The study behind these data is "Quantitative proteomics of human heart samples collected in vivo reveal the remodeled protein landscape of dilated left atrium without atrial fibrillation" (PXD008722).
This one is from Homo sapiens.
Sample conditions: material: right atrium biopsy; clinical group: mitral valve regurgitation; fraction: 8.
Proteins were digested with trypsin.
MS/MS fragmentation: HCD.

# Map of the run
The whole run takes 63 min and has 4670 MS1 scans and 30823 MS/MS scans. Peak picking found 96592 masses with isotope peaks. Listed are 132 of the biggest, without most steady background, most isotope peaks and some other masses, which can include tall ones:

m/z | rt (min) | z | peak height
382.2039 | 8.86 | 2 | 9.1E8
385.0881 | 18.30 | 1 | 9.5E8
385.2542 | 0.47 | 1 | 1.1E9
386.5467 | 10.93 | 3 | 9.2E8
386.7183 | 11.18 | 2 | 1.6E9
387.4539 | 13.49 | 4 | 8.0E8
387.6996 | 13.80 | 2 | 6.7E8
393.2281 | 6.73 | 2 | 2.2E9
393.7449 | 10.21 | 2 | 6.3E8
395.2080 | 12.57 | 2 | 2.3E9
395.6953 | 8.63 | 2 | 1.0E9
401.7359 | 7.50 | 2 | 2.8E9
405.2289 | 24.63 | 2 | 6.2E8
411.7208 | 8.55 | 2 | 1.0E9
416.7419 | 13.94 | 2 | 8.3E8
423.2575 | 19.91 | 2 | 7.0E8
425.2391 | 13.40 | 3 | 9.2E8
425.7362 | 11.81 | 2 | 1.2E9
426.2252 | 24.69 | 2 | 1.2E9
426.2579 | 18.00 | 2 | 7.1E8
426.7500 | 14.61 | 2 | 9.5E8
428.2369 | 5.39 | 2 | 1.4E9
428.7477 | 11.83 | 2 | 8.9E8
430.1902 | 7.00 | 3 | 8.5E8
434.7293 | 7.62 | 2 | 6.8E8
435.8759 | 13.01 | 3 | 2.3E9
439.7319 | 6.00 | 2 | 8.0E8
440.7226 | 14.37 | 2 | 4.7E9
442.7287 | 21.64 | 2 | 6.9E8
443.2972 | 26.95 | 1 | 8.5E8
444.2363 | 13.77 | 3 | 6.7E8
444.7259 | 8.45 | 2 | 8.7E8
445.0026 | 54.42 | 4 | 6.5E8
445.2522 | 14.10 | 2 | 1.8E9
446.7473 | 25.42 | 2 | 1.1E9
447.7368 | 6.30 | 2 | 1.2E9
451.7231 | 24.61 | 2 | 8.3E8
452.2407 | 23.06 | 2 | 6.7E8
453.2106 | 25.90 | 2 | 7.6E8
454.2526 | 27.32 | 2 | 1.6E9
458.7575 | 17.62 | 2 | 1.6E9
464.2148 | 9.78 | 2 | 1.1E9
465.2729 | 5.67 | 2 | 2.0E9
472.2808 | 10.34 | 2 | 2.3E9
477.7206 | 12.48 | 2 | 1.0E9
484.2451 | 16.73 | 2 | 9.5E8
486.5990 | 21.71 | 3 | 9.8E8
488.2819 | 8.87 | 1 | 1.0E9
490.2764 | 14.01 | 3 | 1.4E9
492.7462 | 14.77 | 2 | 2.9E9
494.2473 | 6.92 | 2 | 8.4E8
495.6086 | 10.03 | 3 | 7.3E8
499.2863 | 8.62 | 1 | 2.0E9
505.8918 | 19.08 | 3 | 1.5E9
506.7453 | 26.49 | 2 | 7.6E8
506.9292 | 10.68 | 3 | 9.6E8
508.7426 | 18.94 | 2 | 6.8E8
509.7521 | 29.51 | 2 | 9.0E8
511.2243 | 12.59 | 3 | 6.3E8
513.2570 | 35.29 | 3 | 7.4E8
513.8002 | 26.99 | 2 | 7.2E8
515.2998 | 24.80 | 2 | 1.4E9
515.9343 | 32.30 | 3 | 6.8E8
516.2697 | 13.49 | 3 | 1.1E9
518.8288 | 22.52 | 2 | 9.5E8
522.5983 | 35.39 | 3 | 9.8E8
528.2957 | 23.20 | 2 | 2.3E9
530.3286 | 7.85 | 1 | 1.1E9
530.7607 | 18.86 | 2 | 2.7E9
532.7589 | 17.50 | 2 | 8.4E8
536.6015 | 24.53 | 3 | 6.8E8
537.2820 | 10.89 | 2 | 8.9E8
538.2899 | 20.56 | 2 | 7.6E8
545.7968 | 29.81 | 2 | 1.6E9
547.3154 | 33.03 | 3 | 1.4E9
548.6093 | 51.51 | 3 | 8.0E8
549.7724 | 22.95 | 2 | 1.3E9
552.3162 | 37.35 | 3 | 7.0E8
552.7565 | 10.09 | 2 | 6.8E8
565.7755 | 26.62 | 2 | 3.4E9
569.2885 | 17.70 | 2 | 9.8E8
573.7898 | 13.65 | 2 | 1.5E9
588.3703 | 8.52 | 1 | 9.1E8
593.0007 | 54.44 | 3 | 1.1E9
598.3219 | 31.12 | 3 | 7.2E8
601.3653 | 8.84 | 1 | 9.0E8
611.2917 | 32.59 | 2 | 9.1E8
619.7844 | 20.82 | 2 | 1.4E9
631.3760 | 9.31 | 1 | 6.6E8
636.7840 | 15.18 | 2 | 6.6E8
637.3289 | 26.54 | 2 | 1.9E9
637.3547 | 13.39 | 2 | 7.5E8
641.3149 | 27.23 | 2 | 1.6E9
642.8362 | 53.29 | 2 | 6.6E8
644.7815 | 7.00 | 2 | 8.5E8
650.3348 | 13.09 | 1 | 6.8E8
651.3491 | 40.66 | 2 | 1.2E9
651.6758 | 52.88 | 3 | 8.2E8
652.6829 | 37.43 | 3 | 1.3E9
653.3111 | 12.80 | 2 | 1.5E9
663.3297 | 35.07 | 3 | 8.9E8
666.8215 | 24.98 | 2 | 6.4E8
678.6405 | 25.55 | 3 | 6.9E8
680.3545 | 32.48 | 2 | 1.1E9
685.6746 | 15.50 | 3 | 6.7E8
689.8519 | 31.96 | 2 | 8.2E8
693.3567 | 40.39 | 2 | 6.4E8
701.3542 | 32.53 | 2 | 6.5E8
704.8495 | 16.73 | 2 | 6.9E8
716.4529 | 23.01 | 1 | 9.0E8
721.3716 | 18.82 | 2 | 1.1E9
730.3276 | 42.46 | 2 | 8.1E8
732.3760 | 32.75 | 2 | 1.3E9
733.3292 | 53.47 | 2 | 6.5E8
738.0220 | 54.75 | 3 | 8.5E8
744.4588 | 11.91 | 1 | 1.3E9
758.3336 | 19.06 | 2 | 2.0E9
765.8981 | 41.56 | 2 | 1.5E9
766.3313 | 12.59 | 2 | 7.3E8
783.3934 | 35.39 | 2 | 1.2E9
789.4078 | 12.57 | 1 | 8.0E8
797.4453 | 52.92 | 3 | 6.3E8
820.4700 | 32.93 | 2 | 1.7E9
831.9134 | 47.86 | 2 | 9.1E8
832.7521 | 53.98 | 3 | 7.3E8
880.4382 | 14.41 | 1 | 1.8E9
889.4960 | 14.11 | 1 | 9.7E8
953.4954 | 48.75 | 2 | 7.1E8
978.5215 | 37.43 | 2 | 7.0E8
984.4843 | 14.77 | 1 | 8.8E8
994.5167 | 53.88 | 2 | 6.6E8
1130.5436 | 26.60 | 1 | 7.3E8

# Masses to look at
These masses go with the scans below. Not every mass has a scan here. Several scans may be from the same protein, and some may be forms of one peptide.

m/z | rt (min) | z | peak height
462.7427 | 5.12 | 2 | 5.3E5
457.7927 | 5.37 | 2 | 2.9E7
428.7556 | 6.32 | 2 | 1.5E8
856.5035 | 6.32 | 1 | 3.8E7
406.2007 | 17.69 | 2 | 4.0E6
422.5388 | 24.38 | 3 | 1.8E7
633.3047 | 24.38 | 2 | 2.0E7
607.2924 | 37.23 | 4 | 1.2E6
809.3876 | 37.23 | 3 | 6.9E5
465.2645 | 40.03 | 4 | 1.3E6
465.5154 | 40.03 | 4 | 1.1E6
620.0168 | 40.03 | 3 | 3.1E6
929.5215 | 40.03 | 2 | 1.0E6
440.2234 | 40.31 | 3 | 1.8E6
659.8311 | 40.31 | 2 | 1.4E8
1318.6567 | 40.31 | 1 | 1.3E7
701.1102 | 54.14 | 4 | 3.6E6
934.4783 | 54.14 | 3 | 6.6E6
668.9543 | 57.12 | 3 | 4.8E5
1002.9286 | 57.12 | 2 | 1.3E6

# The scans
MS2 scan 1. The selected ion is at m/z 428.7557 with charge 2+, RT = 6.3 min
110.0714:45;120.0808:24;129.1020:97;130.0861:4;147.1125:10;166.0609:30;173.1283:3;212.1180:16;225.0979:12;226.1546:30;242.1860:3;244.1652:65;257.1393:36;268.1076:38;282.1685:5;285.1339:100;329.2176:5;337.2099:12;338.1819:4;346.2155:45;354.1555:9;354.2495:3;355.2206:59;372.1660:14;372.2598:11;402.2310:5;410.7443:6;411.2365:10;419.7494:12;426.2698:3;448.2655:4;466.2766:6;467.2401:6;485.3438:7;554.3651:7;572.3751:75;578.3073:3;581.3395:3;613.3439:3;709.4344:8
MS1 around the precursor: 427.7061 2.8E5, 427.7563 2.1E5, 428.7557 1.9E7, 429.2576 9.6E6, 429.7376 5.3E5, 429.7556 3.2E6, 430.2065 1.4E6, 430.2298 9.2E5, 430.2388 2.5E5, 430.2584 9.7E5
First choice: FHSLKPK
Chance of being right: 99%
From: EH domain-containing protein 2 (EHD2, Q9NZN4) (or a close relative)
Peak assignments: 110.07 -> imm H, 120.08 -> imm F, 129.10 -> y1-18, 130.09 -> y1-17, 147.11 -> y1, 225.10 -> internal-HS, 226.15 -> y2-18, 242.19 -> internal-LK, 244.17 -> y2, 257.14 -> a2, 285.13 -> b2, 329.22 -> internal-SLK, 338.18 -> internal-HSL, 346.22 -> y6-18^2, 354.16 -> b3-18, 354.25 -> y3-18, 355.22 -> y6^2, 372.17 -> b3, 372.26 -> y3, 419.75 -> parent-18^2, 426.27 -> internal-SLKP, 466.28 -> internal-HSLK, 467.24 -> b4-18, 485.34 -> y4, 554.37 -> y5-18, 572.38 -> y5, 613.34 -> b5, 709.43 -> y6

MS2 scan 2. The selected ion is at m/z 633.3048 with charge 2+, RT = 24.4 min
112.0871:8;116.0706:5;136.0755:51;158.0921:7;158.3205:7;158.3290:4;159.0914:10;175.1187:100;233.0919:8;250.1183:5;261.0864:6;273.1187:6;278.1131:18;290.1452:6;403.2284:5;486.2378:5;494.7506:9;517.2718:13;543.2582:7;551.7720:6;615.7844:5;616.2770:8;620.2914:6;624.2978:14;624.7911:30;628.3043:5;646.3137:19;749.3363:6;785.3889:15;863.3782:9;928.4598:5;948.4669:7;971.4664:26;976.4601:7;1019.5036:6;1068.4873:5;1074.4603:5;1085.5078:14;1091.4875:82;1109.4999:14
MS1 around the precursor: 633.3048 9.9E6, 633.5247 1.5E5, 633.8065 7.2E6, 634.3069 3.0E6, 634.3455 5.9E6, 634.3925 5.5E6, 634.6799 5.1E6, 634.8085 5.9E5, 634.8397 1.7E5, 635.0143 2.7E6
First choice: YNWRENLDR
Chance of being right: 99%
From: Prothrombin (F2, P00734)
Peak assignments: 112.09 -> imm R-17, 136.08 -> imm Y, 158.09 -> y1-17, 159.09 -> imm W, 175.12 -> y1, 250.12 -> a2, 261.09 -> b2-17, 273.12 -> y2-17, 278.11 -> b2, 290.15 -> y2, 403.23 -> y3, 486.24 -> y7-17^2, 494.75 -> y7^2, 517.27 -> y4, 543.26 -> y8-17^2, 551.77 -> y8^2, 620.29 -> b4, 624.30 -> parent-18^2, 624.79 -> parent-17^2, 628.30 -> y5-18, 646.31 -> y5, 749.34 -> b5, 785.39 -> y6-17, 863.38 -> b6, 948.47 -> a7, 971.47 -> y7-17, 976.46 -> b7, 1074.46 -> b8-17, 1085.51 -> y8-17, 1091.49 -> b8

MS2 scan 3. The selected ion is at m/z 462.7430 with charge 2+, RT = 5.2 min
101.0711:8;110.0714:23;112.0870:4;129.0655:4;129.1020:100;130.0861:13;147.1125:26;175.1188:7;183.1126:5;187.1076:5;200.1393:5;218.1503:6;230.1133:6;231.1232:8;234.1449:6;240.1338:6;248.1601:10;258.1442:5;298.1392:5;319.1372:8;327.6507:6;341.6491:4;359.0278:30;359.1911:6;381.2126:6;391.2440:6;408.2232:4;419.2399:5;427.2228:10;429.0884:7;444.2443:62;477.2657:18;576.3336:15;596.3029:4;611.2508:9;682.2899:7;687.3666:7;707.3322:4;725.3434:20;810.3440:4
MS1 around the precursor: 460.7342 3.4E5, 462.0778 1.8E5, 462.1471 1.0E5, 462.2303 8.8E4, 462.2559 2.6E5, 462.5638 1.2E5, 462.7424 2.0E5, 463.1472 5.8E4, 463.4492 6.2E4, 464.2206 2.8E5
First choice: AKENTFSK
Chance of being right: 99%
From: Peroxisomal ATPase PEX1 (PEX1, O43933)
Peak assignments: 129.10 -> y1-18, 130.09 -> y1-17, 147.11 -> y1, 183.11 -> b2-17, 200.14 -> b2, 234.14 -> y2, 381.21 -> y3, 427.22 -> y7^2, 596.30 -> y5, 707.33 -> y6-18, 725.34 -> y6
Apparently also in the isolation window: SQHSGNAQVTQTK/3 at m/z 462.56, with 248.16 -> y2, 477.27 -> y4, 576.33 -> y5, 611.25 -> b6, 682.29 -> b7, 810.34 -> b8

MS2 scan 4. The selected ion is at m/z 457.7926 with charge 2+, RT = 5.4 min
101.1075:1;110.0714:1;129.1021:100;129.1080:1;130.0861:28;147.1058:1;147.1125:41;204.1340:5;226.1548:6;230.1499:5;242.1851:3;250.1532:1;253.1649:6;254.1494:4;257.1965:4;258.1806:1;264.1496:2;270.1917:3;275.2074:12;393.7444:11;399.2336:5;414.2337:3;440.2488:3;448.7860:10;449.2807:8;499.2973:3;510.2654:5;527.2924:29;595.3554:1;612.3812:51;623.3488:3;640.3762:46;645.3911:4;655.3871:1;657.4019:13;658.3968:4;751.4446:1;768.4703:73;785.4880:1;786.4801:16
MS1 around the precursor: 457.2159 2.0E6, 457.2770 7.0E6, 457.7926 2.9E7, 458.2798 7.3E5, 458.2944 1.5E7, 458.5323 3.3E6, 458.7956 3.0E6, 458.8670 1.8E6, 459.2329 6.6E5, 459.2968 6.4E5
First choice: IREQIKK
Chance of being right: 99%
From: Eukaryotic translation initiation factor 5 (EIF5, P55010)
Peak assignments: 101.11 -> imm K, 129.10 -> y1-18, 130.09 -> y1-17, 147.11 -> y1, 242.19 -> internal-IK, 253.16 -> b2-17, 257.20 -> y2-18, 258.18 -> y2-17, 264.15 -> b4^2, 270.19 -> b2, 275.21 -> y2, 399.23 -> b3, 448.79 -> parent-18^2, 449.28 -> parent-17^2, 499.30 -> a4, 510.27 -> b4-17, 527.29 -> b4, 612.38 -> a5, 623.35 -> b5-17, 640.38 -> b5, 645.39 -> y5, 751.44 -> b6-17, 768.47 -> b6

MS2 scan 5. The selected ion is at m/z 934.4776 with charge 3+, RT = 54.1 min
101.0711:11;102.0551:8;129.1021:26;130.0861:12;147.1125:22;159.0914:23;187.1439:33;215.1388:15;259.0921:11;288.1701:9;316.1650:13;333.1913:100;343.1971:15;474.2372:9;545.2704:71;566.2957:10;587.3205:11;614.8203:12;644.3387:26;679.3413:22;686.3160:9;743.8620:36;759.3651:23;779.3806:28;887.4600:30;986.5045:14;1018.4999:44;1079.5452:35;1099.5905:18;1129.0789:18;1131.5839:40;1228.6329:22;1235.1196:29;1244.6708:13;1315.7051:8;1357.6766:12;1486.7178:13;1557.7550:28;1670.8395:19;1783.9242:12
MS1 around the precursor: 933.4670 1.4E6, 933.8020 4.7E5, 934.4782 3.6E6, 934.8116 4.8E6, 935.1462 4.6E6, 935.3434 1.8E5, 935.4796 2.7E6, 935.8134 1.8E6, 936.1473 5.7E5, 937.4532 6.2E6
First choice: TLQMLRENLEEEAIIMKDVPDWK
Chance of being right: 99%
From: NADH dehydrogenase [ubiquinone] 1 alpha subcomplex subunit 13 (NDUFA13, Q9P0J0)
Peak assignments: 101.07 -> imm Q, 102.06 -> imm E, 129.10 -> y1-18, 130.09 -> y1-17, 147.11 -> y1, 159.09 -> imm W, 187.14 -> a2, 215.14 -> b2, 259.09 -> internal-EE, 316.17 -> y2-17, 333.19 -> y2, 343.20 -> b3, 474.24 -> b4, 545.27 -> y4, 566.30 -> y9^2, 587.32 -> b5, 614.82 -> b10^2, 644.34 -> y5, 679.34 -> b11^2, 743.86 -> b12^2, 759.37 -> y6, 779.38 -> b13^2, 887.46 -> y7, 986.50 -> b8, 1018.50 -> y8, 1079.55 -> b18^2, 1099.59 -> b9, 1129.08 -> b19^2, 1131.58 -> y9, 1228.63 -> b10, 1235.12 -> b21^2, 1244.67 -> y10, 1315.71 -> y11, 1357.68 -> b11, 1486.72 -> b12, 1557.76 -> b13, 1670.84 -> b14, 1783.92 -> b15

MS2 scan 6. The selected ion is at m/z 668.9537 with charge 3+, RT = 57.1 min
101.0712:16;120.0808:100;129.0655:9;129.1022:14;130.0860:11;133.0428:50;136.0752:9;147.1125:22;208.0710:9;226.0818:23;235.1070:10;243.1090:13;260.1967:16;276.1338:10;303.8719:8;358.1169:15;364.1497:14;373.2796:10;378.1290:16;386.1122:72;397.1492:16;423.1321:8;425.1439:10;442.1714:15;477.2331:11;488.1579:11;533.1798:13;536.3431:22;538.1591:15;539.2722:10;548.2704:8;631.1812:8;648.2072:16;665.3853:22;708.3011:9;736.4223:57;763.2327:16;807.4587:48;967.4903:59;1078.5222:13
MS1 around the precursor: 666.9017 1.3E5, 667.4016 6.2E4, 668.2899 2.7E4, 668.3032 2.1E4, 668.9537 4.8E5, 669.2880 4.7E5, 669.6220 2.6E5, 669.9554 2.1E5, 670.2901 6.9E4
First choice: [Gln->pyro-Glu]-QNC[Carbamidomethyl]FDDFQC[Carbamidomethyl]AAEYLIK
Chance of being right: 99%
From: Prolyl endopeptidase (PREP, P48147)
Peak assignments: 101.07 -> imm Q, 120.08 -> imm F, 129.10 -> y1-18, 130.09 -> y1-17, 133.04 -> imm C(cam), 136.08 -> imm Y, 147.11 -> y1, 208.07 -> b2-18, 226.08 -> b2, 260.20 -> y2, 276.13 -> internal-FQ, 358.12 -> a3, 364.15 -> internal-AEY, 373.28 -> y3, 378.13 -> internal-FDD, 386.11 -> b3, 423.13 -> internal-C[Carbamidomethyl]FD, 477.23 -> internal-AEYL, 533.18 -> b4, 536.34 -> y4, 538.16 -> internal-C[Carbamidomethyl]FDD, 539.27 -> y9-18^2, 631.18 -> b5-17, 648.21 -> b5, 665.39 -> y5, 736.42 -> y6, 763.23 -> b6, 807.46 -> y7, 967.49 -> y8, 1078.52 -> y9-17

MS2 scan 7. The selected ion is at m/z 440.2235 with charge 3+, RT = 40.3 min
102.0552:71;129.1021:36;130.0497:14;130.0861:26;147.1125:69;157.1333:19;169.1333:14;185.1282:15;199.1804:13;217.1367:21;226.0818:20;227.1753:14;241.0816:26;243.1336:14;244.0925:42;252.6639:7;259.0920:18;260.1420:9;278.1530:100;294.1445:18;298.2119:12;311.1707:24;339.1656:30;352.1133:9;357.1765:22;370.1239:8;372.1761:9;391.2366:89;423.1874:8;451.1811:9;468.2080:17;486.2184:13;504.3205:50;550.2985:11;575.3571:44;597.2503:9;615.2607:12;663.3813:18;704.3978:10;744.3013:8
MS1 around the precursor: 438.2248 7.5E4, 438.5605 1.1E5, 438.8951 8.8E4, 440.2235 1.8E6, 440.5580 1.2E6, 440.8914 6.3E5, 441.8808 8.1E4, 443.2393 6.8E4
First choice: ENLEEEAIIMK
Chance of being right: 99%
From: NADH dehydrogenase [ubiquinone] 1 alpha subcomplex subunit 13 (NDUFA13, Q9P0J0)
Peak assignments: 102.06 -> a1, 129.10 -> y1-18, 130.09 -> y1-17, 147.11 -> y1, 157.13 -> internal-AI-28, 185.13 -> internal-AI, 199.18 -> internal-II-28, 226.08 -> b2-18, 227.18 -> internal-II, 241.08 -> internal-EE-18, 243.13 -> internal-LE, 244.09 -> b2, 252.66 -> y4^2, 259.09 -> internal-EE, 260.14 -> y2-18, 278.15 -> y2, 298.21 -> internal-AII, 339.17 -> b3-18, 357.18 -> b3, 372.18 -> internal-LEE, 391.24 -> y3, 468.21 -> b4-18, 486.22 -> b4, 504.32 -> y4, 575.36 -> y5, 597.25 -> b5-18, 615.26 -> b5, 704.40 -> y6, 744.30 -> b6

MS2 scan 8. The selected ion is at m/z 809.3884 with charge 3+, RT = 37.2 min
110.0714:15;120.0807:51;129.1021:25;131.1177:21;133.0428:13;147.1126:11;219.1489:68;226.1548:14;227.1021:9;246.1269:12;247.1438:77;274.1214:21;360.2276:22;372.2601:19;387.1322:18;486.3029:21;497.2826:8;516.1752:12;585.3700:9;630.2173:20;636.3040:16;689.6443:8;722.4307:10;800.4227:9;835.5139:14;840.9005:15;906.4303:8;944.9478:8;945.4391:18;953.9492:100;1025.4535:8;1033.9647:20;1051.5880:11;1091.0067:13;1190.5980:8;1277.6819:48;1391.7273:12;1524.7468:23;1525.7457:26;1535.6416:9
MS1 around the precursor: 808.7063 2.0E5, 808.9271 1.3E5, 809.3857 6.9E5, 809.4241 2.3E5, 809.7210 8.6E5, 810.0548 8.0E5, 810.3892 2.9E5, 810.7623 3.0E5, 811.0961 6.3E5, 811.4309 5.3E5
First choice: FVLC[Carbamidomethyl]PEC[Carbamidomethyl]ENPETDLHVNPKK
Chance of being right: 99%
From: Eukaryotic translation initiation factor 5 (EIF5, P55010)
Peak assignments: 110.07 -> imm H, 120.08 -> imm F, 129.10 -> y1-18, 133.04 -> imm C(cam), 147.11 -> y1, 219.15 -> a2, 226.15 -> internal-PK, 227.10 -> internal-PE, 246.13 -> internal-LC[Carbamidomethyl]-28, 247.14 -> b2, 274.12 -> internal-LC[Carbamidomethyl], 360.23 -> b3, 372.26 -> y3, 387.13 -> internal-C[Carbamidomethyl]PE, 486.30 -> y4, 516.18 -> internal-PEC[Carbamidomethyl]E, 585.37 -> y5, 630.22 -> internal-PEC[Carbamidomethyl]EN, 689.64 -> y17^3, 722.43 -> y6, 835.51 -> y7, 840.90 -> y14^2, 944.95 -> y16-18^2, 945.44 -> y16-17^2, 953.95 -> y16^2, 1025.45 -> y17-17^2, 1033.96 -> y17^2, 1051.59 -> y9, 1277.68 -> y11, 1391.73 -> y12

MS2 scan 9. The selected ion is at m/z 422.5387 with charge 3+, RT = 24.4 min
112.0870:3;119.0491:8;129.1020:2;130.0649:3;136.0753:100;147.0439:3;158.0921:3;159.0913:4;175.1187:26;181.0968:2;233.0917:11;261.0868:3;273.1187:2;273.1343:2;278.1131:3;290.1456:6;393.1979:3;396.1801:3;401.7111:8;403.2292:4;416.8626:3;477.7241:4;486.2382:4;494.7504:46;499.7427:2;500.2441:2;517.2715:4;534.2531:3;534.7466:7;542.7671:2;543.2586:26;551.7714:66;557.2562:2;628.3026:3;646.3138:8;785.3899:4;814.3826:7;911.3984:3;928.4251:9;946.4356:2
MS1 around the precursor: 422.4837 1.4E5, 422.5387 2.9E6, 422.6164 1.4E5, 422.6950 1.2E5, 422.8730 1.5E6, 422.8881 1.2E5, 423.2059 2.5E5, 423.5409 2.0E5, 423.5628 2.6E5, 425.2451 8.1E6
The same neutral mass as scan 2, at another charge and at about the same time. Recurring here: scan 2's b2, y1, y2, y3, y4, y5, y7^2 and y8^2.
First choice: YNWRENLDR
Chance of being right: 99%
From: Prothrombin (F2, P00734)
Peak assignments: 112.09 -> imm R-17, 136.08 -> imm Y, 158.09 -> y1-17, 159.09 -> imm W, 175.12 -> y1, 261.09 -> b2-17, 273.12 -> y2-17, 278.11 -> b2, 290.15 -> y2, 393.20 -> y6-17^2, 401.71 -> y6^2, 403.23 -> y3, 416.86 -> parent-17^3, 486.24 -> y7-17^2, 494.75 -> y7^2, 500.24 -> y4-17, 517.27 -> y4, 542.77 -> y8-18^2, 543.26 -> y8-17^2, 551.77 -> y8^2, 628.30 -> y5-18, 646.31 -> y5, 785.39 -> y6-17

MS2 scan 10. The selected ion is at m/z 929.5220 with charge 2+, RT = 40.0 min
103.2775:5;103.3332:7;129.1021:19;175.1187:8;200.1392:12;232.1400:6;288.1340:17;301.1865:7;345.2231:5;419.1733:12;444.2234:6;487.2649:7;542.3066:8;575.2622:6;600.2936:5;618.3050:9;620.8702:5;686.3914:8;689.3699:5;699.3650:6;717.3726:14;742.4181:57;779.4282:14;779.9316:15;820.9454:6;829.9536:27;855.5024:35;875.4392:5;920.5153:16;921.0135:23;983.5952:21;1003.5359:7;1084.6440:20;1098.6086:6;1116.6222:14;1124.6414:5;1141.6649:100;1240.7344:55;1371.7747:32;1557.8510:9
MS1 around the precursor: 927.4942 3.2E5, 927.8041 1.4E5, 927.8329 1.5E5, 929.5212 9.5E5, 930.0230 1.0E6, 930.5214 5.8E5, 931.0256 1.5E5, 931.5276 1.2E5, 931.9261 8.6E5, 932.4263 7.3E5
First choice: AKTWMVGTKLPNSVLGR
Chance of being right: 99%
From: EH domain-containing protein 2 (EHD2, Q9NZN4)
Peak assignments: 175.12 -> y1, 200.14 -> b2, 232.14 -> y2, 288.13 -> internal-TW, 301.19 -> b3, 345.22 -> y3, 419.17 -> internal-TWM, 487.26 -> b4, 600.29 -> b5-18, 618.31 -> b5, 620.87 -> y12^2, 686.39 -> y13^2, 699.37 -> b6-18, 717.37 -> b6, 742.42 -> y7, 779.43 -> y14^2, 779.93 -> y14^2+i, 820.95 -> y15-18^2, 829.95 -> y15^2, 855.50 -> y8, 875.44 -> b8, 920.52 -> parent-18^2, 921.01 -> parent-17^2, 983.60 -> y9, 1003.54 -> b9, 1084.64 -> y10, 1098.61 -> b10-18, 1116.62 -> b10, 1124.64 -> y11-17, 1141.66 -> y11, 1240.73 -> y12, 1371.77 -> y13, 1557.85 -> y14

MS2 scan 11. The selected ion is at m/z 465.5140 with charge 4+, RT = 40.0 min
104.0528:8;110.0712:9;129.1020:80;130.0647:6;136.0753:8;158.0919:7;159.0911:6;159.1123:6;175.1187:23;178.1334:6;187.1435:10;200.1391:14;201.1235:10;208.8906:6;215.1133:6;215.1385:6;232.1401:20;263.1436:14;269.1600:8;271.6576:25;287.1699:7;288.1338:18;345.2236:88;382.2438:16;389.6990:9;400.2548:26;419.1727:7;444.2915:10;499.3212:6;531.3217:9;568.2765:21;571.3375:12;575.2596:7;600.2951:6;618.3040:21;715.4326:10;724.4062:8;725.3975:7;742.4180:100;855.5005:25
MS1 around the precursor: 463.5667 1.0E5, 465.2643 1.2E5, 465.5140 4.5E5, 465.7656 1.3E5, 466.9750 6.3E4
First choice: AKTWMVGTKLPNSVLGR as its M+1 isotope
Chance of being right: 98%
From: EH domain-containing protein 2 (EHD2, Q9NZN4)
Peak assignments: 104.05 -> imm M, 158.09 -> y1-17, 159.09 -> imm W, 175.12 -> y1, 200.14 -> b2, 215.11 -> y2-17, 232.14 -> y2, 269.16 -> internal-GTK-18, 287.17 -> internal-GTK, 288.13 -> internal-TW, 345.22 -> y3, 400.25 -> internal-GTKL, 419.17 -> internal-TWM, 444.29 -> y4, 531.32 -> y5, 571.34 -> y11^2, 600.30 -> b5-18, 618.30 -> b5, 724.41 -> y7-18, 725.40 -> y7-17, 742.42 -> y7, 855.50 -> y8

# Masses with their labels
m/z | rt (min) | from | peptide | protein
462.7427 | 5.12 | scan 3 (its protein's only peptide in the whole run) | AKENTFSK | PEX1 (rests on one peptide)
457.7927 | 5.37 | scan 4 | IREQIKK | EIF5
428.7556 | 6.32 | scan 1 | FHSLKPK | EHD2 (or a close relative)
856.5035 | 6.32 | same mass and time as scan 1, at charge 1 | FHSLKPK | EHD2 (or a close relative)
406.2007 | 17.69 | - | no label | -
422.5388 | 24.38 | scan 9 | YNWRENLDR | F2
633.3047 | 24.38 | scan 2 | YNWRENLDR | F2
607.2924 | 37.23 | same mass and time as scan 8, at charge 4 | FVLC[Carbamidomethyl]PEC[Carbamidomethyl]ENPETDLHVNPKK | EIF5
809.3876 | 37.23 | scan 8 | FVLC[Carbamidomethyl]PEC[Carbamidomethyl]ENPETDLHVNPKK | EIF5
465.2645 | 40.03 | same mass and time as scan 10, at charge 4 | AKTWMVGTKLPNSVLGR | EHD2
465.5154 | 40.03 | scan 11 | AKTWMVGTKLPNSVLGR as its M+1 isotope | EHD2
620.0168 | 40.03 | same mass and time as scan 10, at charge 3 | AKTWMVGTKLPNSVLGR | EHD2
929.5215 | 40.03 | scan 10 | AKTWMVGTKLPNSVLGR | EHD2
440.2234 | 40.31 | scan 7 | ENLEEEAIIMK | NDUFA13
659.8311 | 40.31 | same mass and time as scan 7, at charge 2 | ENLEEEAIIMK | NDUFA13
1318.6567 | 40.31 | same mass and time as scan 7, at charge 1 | ENLEEEAIIMK | NDUFA13
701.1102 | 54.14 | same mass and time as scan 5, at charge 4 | TLQMLRENLEEEAIIMKDVPDWK | NDUFA13
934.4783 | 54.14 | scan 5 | TLQMLRENLEEEAIIMKDVPDWK | NDUFA13
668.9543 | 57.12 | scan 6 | [Gln->pyro-Glu]-QNC[Carbamidomethyl]FDDFQC[Carbamidomethyl]AAEYLIK | PREP
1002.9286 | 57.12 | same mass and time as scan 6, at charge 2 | [Gln->pyro-Glu]-QNC[Carbamidomethyl]FDDFQC[Carbamidomethyl]AAEYLIK | PREP

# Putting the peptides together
- Scans 1, 10 and 11: 2 peptides of EH domain-containing protein 2 (EHD2, Q9NZN4). These scans cover residues 371-377 and 472-488 of its 543 residues. 1 of the peptides could also come from a close relative.
- Scans 4 and 8: 2 peptides of Eukaryotic translation initiation factor 5 (EIF5, P55010). These scans cover residues 96-115 and 289-295 of its 431 residues.
- Scans 5 and 7: 2 peptides of NADH dehydrogenase [ubiquinone] 1 alpha subcomplex subunit 13 (NDUFA13, Q9P0J0). These scans cover residues 83-105 of its 144 residues.